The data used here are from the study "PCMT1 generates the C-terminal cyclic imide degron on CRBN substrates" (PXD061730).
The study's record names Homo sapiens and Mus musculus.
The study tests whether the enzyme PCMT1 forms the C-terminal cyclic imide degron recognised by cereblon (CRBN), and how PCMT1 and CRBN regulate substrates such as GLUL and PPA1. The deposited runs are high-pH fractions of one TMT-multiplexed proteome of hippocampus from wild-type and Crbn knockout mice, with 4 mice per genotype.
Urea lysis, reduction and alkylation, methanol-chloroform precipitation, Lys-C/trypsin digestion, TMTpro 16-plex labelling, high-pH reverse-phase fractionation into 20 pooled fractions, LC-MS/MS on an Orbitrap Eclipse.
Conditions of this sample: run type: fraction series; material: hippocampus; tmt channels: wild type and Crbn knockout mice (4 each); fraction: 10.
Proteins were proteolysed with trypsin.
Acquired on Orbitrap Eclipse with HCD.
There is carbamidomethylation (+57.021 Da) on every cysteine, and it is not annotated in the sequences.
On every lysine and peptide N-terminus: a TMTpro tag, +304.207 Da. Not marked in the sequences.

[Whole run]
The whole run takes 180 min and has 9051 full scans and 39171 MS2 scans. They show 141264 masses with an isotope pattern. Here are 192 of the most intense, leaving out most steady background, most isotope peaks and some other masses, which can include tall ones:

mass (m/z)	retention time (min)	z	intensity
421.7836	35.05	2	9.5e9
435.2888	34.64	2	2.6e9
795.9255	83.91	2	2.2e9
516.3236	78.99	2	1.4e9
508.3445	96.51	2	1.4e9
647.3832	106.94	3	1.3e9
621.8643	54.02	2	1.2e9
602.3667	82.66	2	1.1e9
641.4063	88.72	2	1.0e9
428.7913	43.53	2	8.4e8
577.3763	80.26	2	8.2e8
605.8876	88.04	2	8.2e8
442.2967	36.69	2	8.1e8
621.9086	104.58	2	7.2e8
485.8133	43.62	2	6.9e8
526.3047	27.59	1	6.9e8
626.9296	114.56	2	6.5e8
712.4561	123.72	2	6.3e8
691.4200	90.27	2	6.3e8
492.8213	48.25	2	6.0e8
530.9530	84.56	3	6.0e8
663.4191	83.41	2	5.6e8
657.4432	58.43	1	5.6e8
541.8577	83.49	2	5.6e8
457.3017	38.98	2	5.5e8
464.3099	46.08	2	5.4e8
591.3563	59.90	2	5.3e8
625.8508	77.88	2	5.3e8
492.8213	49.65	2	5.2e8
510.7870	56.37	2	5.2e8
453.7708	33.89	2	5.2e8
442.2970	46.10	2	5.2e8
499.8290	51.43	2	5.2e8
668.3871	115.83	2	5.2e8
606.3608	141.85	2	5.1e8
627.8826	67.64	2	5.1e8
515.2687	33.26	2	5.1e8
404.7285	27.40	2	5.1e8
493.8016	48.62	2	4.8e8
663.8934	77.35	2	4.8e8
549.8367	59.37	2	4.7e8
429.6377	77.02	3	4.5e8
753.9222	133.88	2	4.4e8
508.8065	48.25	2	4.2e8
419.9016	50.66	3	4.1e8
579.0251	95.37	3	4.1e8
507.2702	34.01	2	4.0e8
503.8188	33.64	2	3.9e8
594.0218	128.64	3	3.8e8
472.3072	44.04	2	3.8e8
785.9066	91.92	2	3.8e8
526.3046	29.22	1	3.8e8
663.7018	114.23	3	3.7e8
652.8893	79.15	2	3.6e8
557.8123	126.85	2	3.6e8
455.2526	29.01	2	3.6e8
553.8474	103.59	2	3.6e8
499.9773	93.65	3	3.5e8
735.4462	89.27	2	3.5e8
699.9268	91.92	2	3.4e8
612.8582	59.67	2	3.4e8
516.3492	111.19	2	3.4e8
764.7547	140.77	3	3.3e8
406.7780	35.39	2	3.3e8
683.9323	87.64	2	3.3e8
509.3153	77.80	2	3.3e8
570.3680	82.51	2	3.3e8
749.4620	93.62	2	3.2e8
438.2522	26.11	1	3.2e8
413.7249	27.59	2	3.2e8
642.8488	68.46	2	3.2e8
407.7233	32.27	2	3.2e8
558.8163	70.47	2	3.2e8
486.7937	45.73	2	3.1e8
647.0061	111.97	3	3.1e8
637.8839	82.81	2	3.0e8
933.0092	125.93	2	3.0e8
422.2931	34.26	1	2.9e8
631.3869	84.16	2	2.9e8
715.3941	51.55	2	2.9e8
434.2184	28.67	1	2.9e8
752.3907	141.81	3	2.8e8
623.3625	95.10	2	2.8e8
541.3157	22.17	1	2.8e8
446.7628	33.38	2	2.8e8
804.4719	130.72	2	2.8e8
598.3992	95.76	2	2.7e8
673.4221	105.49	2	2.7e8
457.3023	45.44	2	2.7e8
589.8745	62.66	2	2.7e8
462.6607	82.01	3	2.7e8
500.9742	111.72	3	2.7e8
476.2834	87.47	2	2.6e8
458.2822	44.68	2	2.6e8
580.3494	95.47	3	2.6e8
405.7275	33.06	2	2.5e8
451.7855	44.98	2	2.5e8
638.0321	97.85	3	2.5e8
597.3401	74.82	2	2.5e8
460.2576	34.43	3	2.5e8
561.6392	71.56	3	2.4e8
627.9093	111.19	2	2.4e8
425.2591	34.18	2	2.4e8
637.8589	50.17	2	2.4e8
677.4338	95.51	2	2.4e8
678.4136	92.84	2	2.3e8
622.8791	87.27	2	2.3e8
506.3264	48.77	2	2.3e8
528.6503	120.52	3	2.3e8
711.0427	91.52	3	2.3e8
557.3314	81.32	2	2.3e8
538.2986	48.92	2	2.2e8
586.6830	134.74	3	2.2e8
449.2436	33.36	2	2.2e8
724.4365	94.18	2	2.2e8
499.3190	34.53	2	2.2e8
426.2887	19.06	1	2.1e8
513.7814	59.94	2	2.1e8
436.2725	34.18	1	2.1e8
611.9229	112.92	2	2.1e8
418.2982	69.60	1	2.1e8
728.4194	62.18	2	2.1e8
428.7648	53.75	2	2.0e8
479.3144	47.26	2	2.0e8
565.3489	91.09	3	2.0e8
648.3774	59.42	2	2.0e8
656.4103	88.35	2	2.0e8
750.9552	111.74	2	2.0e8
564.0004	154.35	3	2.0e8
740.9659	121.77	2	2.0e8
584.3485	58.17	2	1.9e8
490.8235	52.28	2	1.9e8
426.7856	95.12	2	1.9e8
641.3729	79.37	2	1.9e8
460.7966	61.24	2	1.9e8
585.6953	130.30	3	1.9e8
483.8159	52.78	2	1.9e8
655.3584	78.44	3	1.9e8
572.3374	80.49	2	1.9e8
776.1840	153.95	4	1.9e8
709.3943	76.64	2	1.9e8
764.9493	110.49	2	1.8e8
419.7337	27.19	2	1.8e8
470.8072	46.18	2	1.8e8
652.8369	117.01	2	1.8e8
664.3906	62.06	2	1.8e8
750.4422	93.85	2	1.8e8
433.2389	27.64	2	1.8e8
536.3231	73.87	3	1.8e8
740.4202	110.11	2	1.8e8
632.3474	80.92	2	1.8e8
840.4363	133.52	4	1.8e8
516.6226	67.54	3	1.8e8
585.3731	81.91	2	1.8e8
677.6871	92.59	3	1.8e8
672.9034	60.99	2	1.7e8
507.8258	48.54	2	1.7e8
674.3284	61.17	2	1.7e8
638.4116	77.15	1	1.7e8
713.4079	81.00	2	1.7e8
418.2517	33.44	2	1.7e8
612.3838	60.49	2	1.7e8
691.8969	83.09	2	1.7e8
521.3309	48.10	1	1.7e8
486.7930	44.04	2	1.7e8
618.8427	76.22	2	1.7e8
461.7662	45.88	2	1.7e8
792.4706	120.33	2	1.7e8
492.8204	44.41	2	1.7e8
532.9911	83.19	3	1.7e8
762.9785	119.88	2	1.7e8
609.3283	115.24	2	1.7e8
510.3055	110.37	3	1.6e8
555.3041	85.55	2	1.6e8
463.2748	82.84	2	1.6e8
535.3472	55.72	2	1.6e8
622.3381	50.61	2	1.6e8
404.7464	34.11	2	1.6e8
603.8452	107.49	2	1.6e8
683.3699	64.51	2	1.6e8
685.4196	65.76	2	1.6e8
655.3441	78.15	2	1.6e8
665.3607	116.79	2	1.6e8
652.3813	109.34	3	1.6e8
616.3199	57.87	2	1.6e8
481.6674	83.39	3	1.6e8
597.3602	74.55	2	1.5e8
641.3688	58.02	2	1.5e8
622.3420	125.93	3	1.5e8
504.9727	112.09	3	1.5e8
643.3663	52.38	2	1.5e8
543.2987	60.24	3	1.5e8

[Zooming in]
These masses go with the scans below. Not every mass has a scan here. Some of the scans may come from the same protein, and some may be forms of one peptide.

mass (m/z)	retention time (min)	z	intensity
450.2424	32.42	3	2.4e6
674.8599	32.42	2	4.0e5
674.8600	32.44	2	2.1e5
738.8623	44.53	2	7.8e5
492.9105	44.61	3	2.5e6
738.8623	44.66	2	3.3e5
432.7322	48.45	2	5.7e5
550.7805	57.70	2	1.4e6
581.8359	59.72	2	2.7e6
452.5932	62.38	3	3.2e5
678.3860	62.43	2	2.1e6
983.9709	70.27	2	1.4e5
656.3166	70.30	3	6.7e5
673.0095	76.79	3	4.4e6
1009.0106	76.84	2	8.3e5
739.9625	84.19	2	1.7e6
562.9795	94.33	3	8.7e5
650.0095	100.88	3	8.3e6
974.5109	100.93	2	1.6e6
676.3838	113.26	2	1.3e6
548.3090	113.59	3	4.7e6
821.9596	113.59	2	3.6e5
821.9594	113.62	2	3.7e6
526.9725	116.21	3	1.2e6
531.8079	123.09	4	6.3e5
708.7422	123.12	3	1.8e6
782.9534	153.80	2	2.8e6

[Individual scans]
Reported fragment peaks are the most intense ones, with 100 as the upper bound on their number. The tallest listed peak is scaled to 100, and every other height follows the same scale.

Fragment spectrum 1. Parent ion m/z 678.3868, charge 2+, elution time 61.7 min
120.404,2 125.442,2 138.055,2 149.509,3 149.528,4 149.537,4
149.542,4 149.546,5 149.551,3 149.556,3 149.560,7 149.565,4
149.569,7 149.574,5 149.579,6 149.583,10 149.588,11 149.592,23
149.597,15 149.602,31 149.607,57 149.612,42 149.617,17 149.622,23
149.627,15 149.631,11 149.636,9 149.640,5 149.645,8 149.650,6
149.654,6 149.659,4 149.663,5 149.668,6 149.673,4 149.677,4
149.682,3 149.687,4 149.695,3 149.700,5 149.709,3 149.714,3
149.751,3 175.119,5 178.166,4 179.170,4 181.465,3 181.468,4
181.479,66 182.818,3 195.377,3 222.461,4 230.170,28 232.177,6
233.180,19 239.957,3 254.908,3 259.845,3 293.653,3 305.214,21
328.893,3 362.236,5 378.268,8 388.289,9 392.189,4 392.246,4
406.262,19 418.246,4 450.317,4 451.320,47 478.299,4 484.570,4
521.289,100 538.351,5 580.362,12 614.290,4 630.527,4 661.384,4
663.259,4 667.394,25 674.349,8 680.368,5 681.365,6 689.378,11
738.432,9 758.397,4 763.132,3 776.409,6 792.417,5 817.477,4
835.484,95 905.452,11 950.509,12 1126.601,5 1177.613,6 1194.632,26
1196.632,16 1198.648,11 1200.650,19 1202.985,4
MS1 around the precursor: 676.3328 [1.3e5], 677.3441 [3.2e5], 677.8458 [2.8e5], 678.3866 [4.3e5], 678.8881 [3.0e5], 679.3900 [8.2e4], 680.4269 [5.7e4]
Candidate: TDPASEK
Match probability: 0.99
Could also be: none in contention
Fragment ions:
305.214	cleaved tag
378.268	a1
406.262	b1
418.246	y5 2+
451.320	y1
521.289	b2
580.362	y2
661.384	a4
667.394	y3
689.378	b4
738.432	y4
758.397	b5-H2O
776.409	b5
817.477	y5-H2O
835.484	y5
905.452	b6
950.509	y6

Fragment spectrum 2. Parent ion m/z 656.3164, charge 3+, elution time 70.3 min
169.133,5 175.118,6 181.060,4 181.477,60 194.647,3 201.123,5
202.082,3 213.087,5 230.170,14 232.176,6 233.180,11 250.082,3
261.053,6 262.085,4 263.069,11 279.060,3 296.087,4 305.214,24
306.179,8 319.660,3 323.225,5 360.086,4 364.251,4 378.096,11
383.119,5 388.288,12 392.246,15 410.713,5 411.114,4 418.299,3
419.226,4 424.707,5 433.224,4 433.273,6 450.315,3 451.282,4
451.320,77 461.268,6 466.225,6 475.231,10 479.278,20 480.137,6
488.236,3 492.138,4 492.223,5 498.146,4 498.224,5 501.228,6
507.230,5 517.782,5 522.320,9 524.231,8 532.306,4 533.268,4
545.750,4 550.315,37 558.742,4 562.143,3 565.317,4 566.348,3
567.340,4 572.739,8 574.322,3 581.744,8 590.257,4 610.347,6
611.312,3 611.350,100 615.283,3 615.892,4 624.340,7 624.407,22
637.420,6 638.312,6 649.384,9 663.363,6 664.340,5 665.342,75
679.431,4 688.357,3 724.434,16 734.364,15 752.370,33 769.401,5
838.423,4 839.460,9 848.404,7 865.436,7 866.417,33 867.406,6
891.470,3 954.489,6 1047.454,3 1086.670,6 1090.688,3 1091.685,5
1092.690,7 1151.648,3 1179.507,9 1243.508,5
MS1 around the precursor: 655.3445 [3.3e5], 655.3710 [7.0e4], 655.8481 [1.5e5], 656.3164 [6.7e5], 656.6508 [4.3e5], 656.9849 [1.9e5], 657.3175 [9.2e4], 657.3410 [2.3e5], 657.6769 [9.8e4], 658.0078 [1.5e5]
Candidate: SSADSNM(+15.99)DDICK
Match probability: 0.99
Could also be: none in contention
Fragment ions:
202.082	internal SN
262.085	internal NM(+15.99)
263.069	internal M(+15.99)D
305.214	cleaved tag
306.179	y2 2+
364.251	a1
378.096	internal M(+15.99)DD
392.246	b1
451.282	a2
451.320	y1
461.268	b2-H2O
479.278	b2
492.138	internal NM(+15.99)DD
522.320	a3
532.306	b3-H2O
550.315	b3
611.350	y2
665.342	b4
724.434	y3
734.364	b5-H2O
752.370	b5
838.423	a6
839.460	y4
848.404	b6-H2O
866.417	b6
954.489	y5
1179.507	b9-CH4SO
1243.508	b9

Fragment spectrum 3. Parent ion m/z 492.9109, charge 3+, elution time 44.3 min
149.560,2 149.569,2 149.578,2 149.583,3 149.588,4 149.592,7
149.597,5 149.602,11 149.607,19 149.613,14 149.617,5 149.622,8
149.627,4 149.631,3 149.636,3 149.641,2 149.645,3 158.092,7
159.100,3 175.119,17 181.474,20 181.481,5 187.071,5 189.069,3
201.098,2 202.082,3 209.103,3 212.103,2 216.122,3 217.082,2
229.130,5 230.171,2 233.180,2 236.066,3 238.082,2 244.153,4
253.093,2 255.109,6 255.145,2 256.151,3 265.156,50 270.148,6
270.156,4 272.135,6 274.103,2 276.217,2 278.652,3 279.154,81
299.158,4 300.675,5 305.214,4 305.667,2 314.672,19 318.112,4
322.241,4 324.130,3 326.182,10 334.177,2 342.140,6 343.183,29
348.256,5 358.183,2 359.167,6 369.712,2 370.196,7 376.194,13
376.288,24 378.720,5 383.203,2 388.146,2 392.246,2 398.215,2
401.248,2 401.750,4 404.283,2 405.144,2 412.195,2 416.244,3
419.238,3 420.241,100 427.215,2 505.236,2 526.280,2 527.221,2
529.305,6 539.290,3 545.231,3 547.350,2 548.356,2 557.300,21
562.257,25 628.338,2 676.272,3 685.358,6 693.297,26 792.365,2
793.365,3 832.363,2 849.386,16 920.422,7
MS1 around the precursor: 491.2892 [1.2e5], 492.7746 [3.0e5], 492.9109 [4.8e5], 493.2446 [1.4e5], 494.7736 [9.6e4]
Candidate: DHAGVMGESNR
Match probability: 0.99
Could also be: none in contention
Fragment ions:
158.092	y1-NH3
175.119	y1
187.071	internal GE
189.069	internal MG
202.082	internal SN
209.103	internal HA
217.082	internal ES
270.148	b2-H2O 2+
272.135	y2-NH3
274.103	internal GES
279.154	b2 2+
305.214	cleaved tag
305.667	b3-H2O 2+
314.672	b3 2+
318.112	internal MGE
334.177	b4-H2O 2+
343.183	b4 2+
358.183	y3-H2O
359.167	y3-NH3
376.194	y3
388.146	internal GESN
392.246	a1
405.144	internal MGES
420.241	b1
505.236	y4
529.305	a2
539.290	b2-H2O
545.231	y5-NH3
557.300	b2
562.257	y5
628.338	b3
676.272	y6-NH3
685.358	b4
693.297	y6
792.365	y7
793.365	y7 13C
832.363	y8-NH3
849.386	y8
920.422	y9

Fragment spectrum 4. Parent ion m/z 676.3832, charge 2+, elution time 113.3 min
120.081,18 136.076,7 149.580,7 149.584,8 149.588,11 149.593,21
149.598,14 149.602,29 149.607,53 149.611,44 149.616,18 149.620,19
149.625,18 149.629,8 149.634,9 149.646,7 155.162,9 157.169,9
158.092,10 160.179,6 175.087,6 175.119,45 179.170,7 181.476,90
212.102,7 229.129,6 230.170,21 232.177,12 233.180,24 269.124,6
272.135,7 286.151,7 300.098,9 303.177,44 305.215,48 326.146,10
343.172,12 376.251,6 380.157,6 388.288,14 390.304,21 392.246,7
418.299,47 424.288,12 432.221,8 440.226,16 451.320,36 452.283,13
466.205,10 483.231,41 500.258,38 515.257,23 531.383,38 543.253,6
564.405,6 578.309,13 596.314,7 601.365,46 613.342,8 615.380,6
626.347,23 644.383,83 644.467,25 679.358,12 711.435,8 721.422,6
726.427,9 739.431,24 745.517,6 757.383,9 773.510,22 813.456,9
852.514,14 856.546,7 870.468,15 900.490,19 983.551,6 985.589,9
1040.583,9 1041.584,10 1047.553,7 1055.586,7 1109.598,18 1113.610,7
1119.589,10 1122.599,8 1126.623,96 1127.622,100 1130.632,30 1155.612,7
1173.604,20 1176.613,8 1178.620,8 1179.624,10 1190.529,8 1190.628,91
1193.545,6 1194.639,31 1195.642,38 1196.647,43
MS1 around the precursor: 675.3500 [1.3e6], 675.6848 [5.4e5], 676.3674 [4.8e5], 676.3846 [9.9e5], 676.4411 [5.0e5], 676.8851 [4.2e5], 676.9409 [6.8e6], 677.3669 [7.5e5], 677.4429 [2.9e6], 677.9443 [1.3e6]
Candidate: FSSLLPGGNR
Match probability: 0.75
Could also be: none in contention
Fragment ions:
120.081	imm. F
158.092	y1-NH3
175.119	y1
272.135	y2-NH3
305.215	cleaved tag
424.288	a1
452.283	b1
483.231	y5-NH3
500.258	y5
596.314	y6-NH3
613.342	y6
626.347	b3
711.435	a4
721.422	b4-H2O
726.427	y7
739.431	b4
813.456	y8
852.514	b5
900.490	y9

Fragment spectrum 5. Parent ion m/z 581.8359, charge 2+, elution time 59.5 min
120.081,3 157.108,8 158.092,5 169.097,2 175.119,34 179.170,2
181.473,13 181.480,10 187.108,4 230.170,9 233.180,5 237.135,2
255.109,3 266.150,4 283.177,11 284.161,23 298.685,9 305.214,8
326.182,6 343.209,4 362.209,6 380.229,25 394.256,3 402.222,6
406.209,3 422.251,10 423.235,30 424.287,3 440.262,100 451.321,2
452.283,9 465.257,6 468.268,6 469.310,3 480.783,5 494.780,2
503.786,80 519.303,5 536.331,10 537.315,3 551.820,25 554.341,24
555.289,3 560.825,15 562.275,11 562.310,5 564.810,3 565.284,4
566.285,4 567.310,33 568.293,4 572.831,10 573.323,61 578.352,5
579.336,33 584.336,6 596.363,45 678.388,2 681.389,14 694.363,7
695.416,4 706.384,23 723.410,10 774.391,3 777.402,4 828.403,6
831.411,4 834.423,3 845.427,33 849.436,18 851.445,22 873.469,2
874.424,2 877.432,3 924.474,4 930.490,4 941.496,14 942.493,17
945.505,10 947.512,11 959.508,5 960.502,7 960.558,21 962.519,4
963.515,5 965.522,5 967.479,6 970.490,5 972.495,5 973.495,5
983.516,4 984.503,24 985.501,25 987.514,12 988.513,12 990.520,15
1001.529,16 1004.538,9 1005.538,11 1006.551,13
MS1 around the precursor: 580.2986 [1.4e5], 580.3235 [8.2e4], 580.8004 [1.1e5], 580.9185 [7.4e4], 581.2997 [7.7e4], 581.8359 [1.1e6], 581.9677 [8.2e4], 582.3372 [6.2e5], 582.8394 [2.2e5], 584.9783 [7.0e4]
Candidate: FDRPPAR
Match probability: 0.95
Could also be: none in contention
Fragment ions:
120.081	imm. F
157.108	y1-H2O
158.092	y1-NH3
175.119	y1
266.150	internal PPA
298.685	y5 2+
305.214	cleaved tag
326.182	y3-NH3
343.209	y3
402.222	b4-NH3 2+
422.251	y4-H2O
423.235	y4-NH3
424.287	a1
440.262	y4
452.283	b1
494.780	b6 2+
567.310	b2
572.831	p-H2O 2+
573.323	p-NH3 2+
579.336	y5-NH3
596.363	y5
694.363	y6-NH3
695.416	a3
706.384	b3-NH3
723.410	b3

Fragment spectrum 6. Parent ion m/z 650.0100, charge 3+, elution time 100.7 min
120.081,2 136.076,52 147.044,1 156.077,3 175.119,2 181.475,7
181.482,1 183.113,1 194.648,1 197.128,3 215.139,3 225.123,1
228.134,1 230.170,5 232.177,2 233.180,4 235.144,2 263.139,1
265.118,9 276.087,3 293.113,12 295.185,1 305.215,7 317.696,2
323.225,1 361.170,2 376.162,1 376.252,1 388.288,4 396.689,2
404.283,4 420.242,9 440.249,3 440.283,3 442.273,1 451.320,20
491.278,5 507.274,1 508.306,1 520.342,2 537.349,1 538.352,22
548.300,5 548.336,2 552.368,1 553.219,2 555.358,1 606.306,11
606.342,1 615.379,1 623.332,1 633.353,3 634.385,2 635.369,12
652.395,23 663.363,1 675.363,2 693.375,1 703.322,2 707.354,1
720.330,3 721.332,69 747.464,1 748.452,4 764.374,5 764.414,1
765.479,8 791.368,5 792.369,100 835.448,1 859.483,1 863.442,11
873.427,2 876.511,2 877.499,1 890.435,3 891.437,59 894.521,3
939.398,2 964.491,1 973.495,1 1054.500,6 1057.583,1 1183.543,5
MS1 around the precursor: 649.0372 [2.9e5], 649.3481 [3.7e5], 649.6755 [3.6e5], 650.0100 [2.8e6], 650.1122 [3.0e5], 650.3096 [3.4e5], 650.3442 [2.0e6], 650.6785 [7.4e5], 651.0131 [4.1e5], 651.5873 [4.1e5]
Candidate: DADDAVYELNSK
Match probability: 0.99
Could also be: none in contention
Fragment ions:
136.076	imm. Y
228.134	internal LN
235.144	internal VY-CO
263.139	internal VY
265.118	internal YE-CO
293.113	internal YE
305.215	cleaved tag
317.696	y3-H2O 2+
420.242	b1
451.320	y1
491.278	b2
520.342	y2-H2O
538.352	y2
606.306	b3
634.385	y3-H2O
635.369	y3-NH3
652.395	y3
703.322	b4-H2O
721.332	b4
747.464	y4-H2O
748.452	y4-NH3
764.374	a5
765.479	y4
792.369	b5
863.442	a6
873.427	b6-H2O
876.511	y5-H2O
877.499	y5-NH3
891.437	b6
894.521	y5
1054.500	b7
1057.583	y6
1183.543	b8

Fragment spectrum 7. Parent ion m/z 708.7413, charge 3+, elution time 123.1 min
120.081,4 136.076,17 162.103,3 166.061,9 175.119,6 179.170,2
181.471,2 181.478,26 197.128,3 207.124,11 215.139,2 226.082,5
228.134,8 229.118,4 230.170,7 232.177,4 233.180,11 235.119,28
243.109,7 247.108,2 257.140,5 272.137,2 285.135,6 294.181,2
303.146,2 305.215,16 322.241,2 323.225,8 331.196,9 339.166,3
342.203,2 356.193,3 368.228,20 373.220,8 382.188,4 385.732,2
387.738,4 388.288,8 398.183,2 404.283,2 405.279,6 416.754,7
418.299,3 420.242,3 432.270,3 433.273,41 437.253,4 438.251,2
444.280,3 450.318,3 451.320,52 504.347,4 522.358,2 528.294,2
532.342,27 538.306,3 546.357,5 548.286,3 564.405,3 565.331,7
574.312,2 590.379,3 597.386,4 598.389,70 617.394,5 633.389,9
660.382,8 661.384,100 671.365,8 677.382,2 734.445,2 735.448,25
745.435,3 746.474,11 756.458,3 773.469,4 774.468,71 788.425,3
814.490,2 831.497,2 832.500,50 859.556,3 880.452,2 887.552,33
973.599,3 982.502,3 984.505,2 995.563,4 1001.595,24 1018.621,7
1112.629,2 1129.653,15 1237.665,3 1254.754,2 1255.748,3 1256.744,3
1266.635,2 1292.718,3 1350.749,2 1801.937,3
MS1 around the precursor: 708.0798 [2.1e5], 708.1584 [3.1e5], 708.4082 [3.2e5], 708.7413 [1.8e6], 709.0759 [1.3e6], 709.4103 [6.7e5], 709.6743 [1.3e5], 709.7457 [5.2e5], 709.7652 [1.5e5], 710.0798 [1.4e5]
Candidate: QVEILNQYPHFK
Match probability: 0.99
Could also be: none in contention
Fragment ions:
120.081	imm. F
136.076	imm. Y
207.124	internal PH-CO
228.134	internal LN
229.118	internal VE
235.119	internal PH
243.109	internal NQ
257.140	internal HF-CO
285.135	internal HF
305.215	cleaved tag
342.203	internal VEI
356.193	internal LNQ
368.228	y3 2+
382.188	internal PHF
398.183	internal YPH
405.279	a1
416.754	y4 2+
433.273	b1
451.320	y1
504.347	a2
532.342	b2
598.389	y2
633.389	a3
661.384	b3
735.448	y3
746.474	a4
756.458	b4-H2O
774.468	b4
788.425	y10-NH3 2+
814.490	y4-H2O
832.500	y4
859.556	a5
887.552	b5
973.599	a6
995.563	y5
1001.595	b6
1112.629	b7-NH3
1129.653	b7
1237.665	y7
1292.718	b8
1350.749	y8

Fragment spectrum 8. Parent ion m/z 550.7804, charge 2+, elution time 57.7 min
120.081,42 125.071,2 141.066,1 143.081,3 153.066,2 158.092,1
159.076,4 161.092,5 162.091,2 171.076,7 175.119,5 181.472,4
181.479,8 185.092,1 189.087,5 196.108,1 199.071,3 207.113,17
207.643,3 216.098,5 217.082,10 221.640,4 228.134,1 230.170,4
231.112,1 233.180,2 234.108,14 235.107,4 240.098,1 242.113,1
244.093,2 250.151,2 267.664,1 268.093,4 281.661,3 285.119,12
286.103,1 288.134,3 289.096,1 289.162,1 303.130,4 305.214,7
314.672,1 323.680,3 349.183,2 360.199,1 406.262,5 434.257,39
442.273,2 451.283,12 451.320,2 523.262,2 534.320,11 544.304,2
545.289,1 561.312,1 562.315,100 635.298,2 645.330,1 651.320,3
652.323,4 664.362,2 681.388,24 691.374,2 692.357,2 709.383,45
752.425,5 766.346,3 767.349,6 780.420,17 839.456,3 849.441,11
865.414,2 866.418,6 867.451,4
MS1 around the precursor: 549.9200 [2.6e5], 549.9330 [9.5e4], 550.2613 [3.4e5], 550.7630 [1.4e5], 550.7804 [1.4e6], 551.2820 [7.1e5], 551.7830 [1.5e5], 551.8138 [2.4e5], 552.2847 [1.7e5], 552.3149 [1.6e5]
Candidate: EQFASTN
Match probability: 0.90
Could also be: none in contention
Fragment ions:
120.081	imm. F
141.066	internal AS-H2O
159.076	internal AS
161.092	internal ST-CO
171.076	internal ST-H2O
189.087	internal ST
216.098	y2-H2O
217.082	y2-NH3
234.108	y2
303.130	y3-H2O
305.214	cleaved tag
406.262	a1
434.257	b1
534.320	a2
544.304	b2-H2O
545.289	b2-NH3
562.315	b2
681.388	a3
691.374	b3-H2O
692.357	b3-NH3
709.383	b3
752.425	a4
780.420	b4
839.456	a5
849.441	b5-H2O
867.451	b5

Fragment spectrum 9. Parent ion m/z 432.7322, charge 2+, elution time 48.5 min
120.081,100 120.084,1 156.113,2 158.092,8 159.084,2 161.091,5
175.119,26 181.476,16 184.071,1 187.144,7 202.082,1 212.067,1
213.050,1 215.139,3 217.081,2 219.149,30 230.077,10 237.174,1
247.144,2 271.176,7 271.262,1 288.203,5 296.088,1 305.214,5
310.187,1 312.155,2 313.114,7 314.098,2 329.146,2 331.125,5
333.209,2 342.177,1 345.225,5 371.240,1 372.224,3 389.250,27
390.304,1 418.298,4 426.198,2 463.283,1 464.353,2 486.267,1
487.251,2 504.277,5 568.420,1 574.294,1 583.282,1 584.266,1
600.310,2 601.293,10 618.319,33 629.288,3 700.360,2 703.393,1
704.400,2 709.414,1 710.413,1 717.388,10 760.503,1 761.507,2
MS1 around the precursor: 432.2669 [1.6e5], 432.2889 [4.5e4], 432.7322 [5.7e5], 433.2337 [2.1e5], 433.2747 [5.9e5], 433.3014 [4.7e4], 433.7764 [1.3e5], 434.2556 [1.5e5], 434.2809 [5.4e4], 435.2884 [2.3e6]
Candidate: unknown

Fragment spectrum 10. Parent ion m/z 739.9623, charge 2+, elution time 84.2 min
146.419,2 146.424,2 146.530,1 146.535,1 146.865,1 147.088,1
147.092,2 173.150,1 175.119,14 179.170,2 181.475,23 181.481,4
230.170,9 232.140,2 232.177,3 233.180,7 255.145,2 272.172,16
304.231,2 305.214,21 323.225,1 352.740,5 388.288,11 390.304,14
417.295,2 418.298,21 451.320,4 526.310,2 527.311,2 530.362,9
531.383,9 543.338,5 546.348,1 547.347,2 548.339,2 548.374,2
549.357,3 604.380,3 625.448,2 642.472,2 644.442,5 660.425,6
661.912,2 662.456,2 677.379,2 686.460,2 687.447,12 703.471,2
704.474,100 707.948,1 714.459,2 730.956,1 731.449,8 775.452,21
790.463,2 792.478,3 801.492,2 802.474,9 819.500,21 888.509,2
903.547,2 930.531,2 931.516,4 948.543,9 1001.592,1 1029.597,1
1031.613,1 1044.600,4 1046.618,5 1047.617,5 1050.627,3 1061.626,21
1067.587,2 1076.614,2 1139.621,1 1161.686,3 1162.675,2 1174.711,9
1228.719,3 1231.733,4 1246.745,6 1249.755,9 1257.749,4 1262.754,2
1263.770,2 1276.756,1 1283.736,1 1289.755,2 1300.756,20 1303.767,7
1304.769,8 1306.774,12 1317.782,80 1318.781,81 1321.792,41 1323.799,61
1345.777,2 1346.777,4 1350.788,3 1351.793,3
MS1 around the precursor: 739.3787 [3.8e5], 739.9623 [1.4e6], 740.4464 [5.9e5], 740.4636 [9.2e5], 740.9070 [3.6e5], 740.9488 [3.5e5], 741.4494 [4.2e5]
Candidate: LIEDKPR
Match probability: 0.99
Could also be: none in contention
Fragment ions:
175.119	y1
255.145	y2-NH3
272.172	y2
305.214	cleaved tag
390.304	a1
418.298	b1
531.383	b2
604.380	b5 2+
660.425	b3
677.379	internal EDK
686.460	y3-H2O
687.447	y3-NH3
704.474	y3
730.956	p-H2O 2+
731.449	p-NH3 2+
775.452	b4
790.463	internal IEDK
801.492	y4-H2O
802.474	y4-NH3
819.500	y4
930.531	y5-H2O
931.516	y5-NH3
948.543	y5
1044.600	y6-NH3
1061.626	y6

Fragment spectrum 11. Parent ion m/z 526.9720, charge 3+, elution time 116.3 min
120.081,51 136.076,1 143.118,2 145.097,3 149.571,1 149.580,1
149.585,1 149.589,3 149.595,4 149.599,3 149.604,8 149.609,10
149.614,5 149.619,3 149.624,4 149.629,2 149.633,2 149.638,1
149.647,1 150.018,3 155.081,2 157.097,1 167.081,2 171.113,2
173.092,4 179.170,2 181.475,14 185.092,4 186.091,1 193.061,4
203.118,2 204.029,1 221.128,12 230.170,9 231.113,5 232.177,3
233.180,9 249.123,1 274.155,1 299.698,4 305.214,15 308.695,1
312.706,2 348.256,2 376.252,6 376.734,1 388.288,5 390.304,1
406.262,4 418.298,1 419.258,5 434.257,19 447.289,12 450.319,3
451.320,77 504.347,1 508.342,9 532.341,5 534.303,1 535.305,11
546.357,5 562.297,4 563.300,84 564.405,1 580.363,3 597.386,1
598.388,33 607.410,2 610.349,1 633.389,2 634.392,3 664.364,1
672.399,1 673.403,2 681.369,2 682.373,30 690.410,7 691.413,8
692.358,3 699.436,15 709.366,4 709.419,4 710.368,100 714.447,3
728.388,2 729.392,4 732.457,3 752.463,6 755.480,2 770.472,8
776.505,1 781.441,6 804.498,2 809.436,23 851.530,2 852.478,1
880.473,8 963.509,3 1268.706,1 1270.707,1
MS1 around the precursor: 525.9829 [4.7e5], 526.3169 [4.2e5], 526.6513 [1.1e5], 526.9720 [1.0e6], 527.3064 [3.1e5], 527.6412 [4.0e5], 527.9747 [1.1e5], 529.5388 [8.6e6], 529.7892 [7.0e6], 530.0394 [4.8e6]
Candidate: EEFVATFK
Match probability: 0.99
Could also be: none in contention
Fragment ions:
120.081	imm. F
143.118	internal VA-CO
145.097	internal AT-CO
155.081	internal AT-H2O
171.113	internal VA
173.092	internal AT
221.128	internal TF-CO
231.113	internal TF-H2O
249.123	internal TF
299.698	y2 2+
305.214	cleaved tag
376.734	y4-H2O 2+
406.262	a1
434.257	b1
451.320	y1
535.305	a2
563.300	b2
598.388	y2
682.373	a3
692.358	b3-H2O
699.436	y3
710.368	b3
752.463	y4-H2O
770.472	y4
781.441	a4
809.436	b4
851.530	y5-H2O
852.478	a5
880.473	b5
963.509	b6-H2O

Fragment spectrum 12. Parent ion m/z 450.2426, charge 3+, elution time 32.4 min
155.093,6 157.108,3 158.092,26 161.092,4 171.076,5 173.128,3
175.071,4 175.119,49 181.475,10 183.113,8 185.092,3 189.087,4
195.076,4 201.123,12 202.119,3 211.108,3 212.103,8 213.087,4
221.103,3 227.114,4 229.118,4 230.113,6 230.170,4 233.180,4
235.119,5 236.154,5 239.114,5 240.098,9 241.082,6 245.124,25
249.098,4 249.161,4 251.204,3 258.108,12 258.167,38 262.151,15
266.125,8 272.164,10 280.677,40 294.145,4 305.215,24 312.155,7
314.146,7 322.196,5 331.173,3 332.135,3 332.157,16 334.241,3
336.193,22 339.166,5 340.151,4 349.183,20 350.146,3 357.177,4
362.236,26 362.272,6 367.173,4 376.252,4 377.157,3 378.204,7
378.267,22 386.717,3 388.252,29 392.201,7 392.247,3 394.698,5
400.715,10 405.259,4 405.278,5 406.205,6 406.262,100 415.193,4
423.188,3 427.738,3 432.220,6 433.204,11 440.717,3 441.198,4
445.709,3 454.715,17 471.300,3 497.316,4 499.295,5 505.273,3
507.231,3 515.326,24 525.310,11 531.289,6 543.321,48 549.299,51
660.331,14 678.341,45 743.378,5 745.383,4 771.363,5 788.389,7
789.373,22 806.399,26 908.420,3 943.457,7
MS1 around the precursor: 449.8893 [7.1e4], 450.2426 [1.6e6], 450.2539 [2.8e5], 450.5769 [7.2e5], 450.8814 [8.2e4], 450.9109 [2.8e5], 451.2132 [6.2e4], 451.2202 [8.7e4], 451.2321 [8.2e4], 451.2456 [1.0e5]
Candidate: THQEVTSSR
Match probability: 0.99
Could also be: none in contention
Fragment ions:
157.108	y1-H2O
158.092	y1-NH3
161.092	internal TS-CO
171.076	internal TS-H2O
173.128	internal VT-CO
175.071	internal SS
175.119	y1
183.113	internal VT-H2O
189.087	internal TS
201.123	internal VT
211.108	internal EV-H2O
229.118	internal EV
230.113	internal QE-CO
240.098	internal QE-H2O
245.124	y2-NH3
258.108	internal QE
262.151	y2
266.125	internal HQ
272.164	b2 2+
305.215	cleaved tag
331.173	y3-H2O
332.157	y3-NH3
336.193	b3 2+
339.166	internal QEV-H2O
349.183	y3
357.177	internal QEV
378.267	a1
392.201	b4-NH3 2+
394.698	y7-H2O 2+
400.715	b4 2+
406.262	b1
432.220	y4-H2O
433.204	y4-NH3
515.326	a2
525.310	b2-H2O
531.289	y5-H2O
543.321	b2
549.299	y5
660.331	y6-H2O
678.341	y6
788.389	y7-H2O
789.373	y7-NH3
806.399	y7
943.457	y8

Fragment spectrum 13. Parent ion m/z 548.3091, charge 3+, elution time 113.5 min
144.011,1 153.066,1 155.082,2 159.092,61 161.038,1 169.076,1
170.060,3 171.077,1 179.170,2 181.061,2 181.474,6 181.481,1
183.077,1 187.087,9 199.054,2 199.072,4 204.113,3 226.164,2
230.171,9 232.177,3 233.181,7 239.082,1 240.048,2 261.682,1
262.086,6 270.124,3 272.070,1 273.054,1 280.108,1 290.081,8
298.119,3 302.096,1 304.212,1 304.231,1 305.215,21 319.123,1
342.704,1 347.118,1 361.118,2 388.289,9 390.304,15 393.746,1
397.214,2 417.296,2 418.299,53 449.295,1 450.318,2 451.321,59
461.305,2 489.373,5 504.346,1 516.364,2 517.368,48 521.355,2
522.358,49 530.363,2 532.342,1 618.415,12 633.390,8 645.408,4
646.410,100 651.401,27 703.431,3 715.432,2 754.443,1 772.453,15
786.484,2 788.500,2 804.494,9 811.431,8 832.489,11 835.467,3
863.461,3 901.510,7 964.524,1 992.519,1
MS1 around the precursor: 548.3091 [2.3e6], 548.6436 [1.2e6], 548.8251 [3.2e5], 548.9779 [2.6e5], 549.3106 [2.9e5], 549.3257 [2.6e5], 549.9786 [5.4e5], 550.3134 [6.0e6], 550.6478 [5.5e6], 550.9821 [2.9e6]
Candidate: LVEWCEAK
Match probability: 0.99
Could also be: none in contention
Fragment ions:
159.092	imm. W
226.164	y1 2+
261.682	y2 2+
262.086	internal CE-CO
272.070	internal CE-H2O
290.081	internal CE
305.215	cleaved tag
319.123	internal WC-CO
347.118	internal WC
361.118	internal CEA
390.304	a1
397.214	y4-H2O 2+
418.299	b1
451.321	y1
489.373	a2
504.346	y2-H2O
517.368	b2
522.358	y2
618.415	a3
633.390	y3-H2O
646.410	b3
651.401	y3
804.494	a4
811.431	y4
832.489	b4
964.524	a5
992.519	b5

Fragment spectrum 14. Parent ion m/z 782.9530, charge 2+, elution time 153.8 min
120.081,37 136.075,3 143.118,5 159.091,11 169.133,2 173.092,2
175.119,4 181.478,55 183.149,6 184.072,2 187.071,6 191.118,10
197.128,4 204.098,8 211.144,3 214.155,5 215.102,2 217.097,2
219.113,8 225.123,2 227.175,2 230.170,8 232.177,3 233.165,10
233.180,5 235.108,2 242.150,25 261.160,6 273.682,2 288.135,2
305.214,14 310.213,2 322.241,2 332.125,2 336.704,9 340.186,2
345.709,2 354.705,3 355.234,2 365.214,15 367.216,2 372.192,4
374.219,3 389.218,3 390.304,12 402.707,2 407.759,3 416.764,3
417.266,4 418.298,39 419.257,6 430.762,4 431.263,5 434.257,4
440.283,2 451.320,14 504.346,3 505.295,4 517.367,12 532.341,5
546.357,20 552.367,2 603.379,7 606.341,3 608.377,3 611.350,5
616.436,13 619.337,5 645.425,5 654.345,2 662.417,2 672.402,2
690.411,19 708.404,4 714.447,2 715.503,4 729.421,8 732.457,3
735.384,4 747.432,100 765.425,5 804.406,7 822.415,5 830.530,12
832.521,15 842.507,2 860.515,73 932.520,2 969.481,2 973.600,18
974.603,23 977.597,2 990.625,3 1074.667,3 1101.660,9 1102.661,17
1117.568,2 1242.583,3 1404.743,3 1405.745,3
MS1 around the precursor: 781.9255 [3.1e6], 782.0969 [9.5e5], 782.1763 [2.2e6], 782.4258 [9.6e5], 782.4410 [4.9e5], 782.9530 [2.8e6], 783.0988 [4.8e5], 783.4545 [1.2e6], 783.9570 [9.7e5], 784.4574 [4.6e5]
Candidate: IQGSGILQLFAN
Match probability: 0.99
Could also be: none in contention
Fragment ions:
120.081	imm. F
187.071	y2-NH3
191.118	internal FA-CO
204.098	y2
214.155	internal LQ-CO
219.113	internal FA
227.175	internal IL
233.165	internal LF-CO
242.150	internal LQ
261.160	internal LF
305.214	cleaved tag
355.234	internal ILQ
389.218	internal QLF
390.304	a1
418.298	b1
546.357	b2
603.379	b3
662.417	a4
672.402	b4-H2O
690.411	b4
729.421	b5-H2O
747.432	b5
832.521	a6
842.507	b6-H2O
860.515	b6
973.600	b7
1101.660	b8

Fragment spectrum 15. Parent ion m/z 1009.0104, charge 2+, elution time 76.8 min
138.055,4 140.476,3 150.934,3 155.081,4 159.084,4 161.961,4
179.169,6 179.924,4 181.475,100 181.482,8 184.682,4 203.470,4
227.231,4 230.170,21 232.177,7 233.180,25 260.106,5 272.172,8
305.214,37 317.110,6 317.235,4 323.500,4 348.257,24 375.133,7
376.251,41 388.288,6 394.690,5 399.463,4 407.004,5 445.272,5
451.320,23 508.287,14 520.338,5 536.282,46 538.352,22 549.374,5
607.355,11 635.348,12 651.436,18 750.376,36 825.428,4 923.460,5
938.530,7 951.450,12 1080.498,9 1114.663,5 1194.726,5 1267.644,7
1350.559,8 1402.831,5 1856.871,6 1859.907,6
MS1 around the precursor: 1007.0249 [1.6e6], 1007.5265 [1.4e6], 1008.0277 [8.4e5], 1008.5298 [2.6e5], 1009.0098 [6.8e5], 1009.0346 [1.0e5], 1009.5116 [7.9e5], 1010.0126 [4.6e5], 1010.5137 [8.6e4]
Candidate: ACVDSNENGDLSK
Match probability: 0.99
Could also be: none in contention
Fragment ions:
260.106	internal CV
305.214	cleaved tag
317.110	internal DSN
348.257	a1
375.133	internal CVD
376.251	b1
451.320	y1
508.287	a2
520.338	y2-H2O
536.282	b2
538.352	y2
607.355	a3
635.348	b3
651.436	y3
750.376	b4
923.460	a6
951.450	b6
1080.498	b7
1267.644	y9

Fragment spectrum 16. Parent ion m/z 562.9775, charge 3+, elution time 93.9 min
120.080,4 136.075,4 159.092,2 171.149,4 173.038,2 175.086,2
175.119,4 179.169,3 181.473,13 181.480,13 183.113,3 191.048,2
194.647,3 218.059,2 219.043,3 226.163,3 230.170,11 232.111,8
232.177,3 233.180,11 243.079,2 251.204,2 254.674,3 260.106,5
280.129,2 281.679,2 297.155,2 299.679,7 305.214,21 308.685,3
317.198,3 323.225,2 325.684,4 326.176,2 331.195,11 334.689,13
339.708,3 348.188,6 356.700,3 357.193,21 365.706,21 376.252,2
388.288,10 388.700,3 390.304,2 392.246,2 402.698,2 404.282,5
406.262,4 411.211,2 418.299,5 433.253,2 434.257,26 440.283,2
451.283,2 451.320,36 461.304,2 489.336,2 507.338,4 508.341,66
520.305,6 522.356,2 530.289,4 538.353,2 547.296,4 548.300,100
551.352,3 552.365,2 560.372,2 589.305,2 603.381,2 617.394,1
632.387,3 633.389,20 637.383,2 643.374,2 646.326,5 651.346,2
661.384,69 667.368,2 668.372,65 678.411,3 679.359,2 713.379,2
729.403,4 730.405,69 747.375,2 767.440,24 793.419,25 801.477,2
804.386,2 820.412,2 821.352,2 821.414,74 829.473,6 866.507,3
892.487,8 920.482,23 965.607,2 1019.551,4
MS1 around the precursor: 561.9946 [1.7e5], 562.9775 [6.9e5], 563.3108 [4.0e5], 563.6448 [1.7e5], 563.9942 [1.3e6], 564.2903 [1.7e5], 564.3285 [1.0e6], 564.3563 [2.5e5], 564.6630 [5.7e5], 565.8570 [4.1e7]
Candidate: ENLCVVCGK
Match probability: 0.99
Could also be: none in contention
Fragment ions:
218.059	internal CG
226.163	y1 2+
232.111	internal CV-CO
254.674	y2 2+
260.106	internal CV
305.214	cleaved tag
326.176	y3-NH3 2+
334.689	y3 2+
406.262	a1
434.257	b1
451.320	y1
508.341	y2
520.305	a2
530.289	b2-H2O
548.300	b2
633.389	a3
643.374	b3-H2O
651.346	y3-NH3
661.384	b3
668.372	y3
767.440	y4
793.419	a4
804.386	b4-NH3
821.414	b4
866.507	y5
892.487	a5
920.482	b5
1019.551	b6

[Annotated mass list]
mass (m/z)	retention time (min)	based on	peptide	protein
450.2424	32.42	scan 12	THQEVTSSR	Washc5
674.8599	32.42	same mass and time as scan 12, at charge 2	THQEVTSSR	Washc5
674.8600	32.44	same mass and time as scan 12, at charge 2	THQEVTSSR	Washc5
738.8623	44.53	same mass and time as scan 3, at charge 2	DHAGVMGESNR	Rap1gds1
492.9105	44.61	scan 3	DHAGVMGESNR	Rap1gds1
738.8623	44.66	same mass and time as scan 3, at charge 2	DHAGVMGESNR	Rap1gds1
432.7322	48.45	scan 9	no label	-
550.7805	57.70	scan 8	EQFASTN	Rap1gds1
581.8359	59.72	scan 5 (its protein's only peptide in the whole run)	FDRPPAR	Srsf7 (rests on one peptide)
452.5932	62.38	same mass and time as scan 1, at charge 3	TDPASEK	Rap1gds1
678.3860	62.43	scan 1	TDPASEK	Rap1gds1
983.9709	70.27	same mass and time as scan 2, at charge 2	SSADSNM(+15.99)DDICK	Washc5
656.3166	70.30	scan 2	SSADSNM(+15.99)DDICK	Washc5
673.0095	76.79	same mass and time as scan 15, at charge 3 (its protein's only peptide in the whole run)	ACVDSNENGDLSK	Tpp2 (rests on one peptide)
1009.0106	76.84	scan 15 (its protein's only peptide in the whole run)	ACVDSNENGDLSK	Tpp2 (rests on one peptide)
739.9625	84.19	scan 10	LIEDKPR	Srsf6
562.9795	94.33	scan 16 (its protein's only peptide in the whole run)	ENLCVVCGK	Exd2 (rests on one peptide)
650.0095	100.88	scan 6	DADDAVYELNSK	Srsf6
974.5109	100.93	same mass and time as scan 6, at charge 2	DADDAVYELNSK	Srsf6
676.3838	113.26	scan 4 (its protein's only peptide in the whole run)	FSSLLPGGNR (uncertain)	Snupn, if the peptide is right (rests on one peptide)
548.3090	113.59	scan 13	LVEWCEAK	Rap1gds1
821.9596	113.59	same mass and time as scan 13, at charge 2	LVEWCEAK	Rap1gds1
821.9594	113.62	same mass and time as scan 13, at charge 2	LVEWCEAK	Rap1gds1
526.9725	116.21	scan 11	EEFVATFK	Nrxn2
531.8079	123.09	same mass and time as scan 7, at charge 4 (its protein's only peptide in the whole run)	QVEILNQYPHFK	Ephx1 (rests on one peptide)
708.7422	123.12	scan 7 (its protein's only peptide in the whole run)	QVEILNQYPHFK	Ephx1 (rests on one peptide)
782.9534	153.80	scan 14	IQGSGILQLFAN	Rap1gds1

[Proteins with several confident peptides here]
- Scans 1, 3, 8, 13 and 14: 5 peptides of Rap1 GTPase-GDP dissociation stimulator 1 (Rap1gds1, E9Q912). These scans cover residues 45-56, 147-153, 217-223 and 450-468 of its 607 residues.
- Scans 2 and 12: 2 peptides of WASH complex subunit 5 (Washc5, Q8C2E7). These scans cover residues 177-188 and 851-859 of its 1159 residues.
- Scans 6 and 10: 2 peptides of Serine/arginine-rich splicing factor 6 (Srsf6, Q3TWW8). These scans cover residues 47-58 and 178-184 of its 339 residues.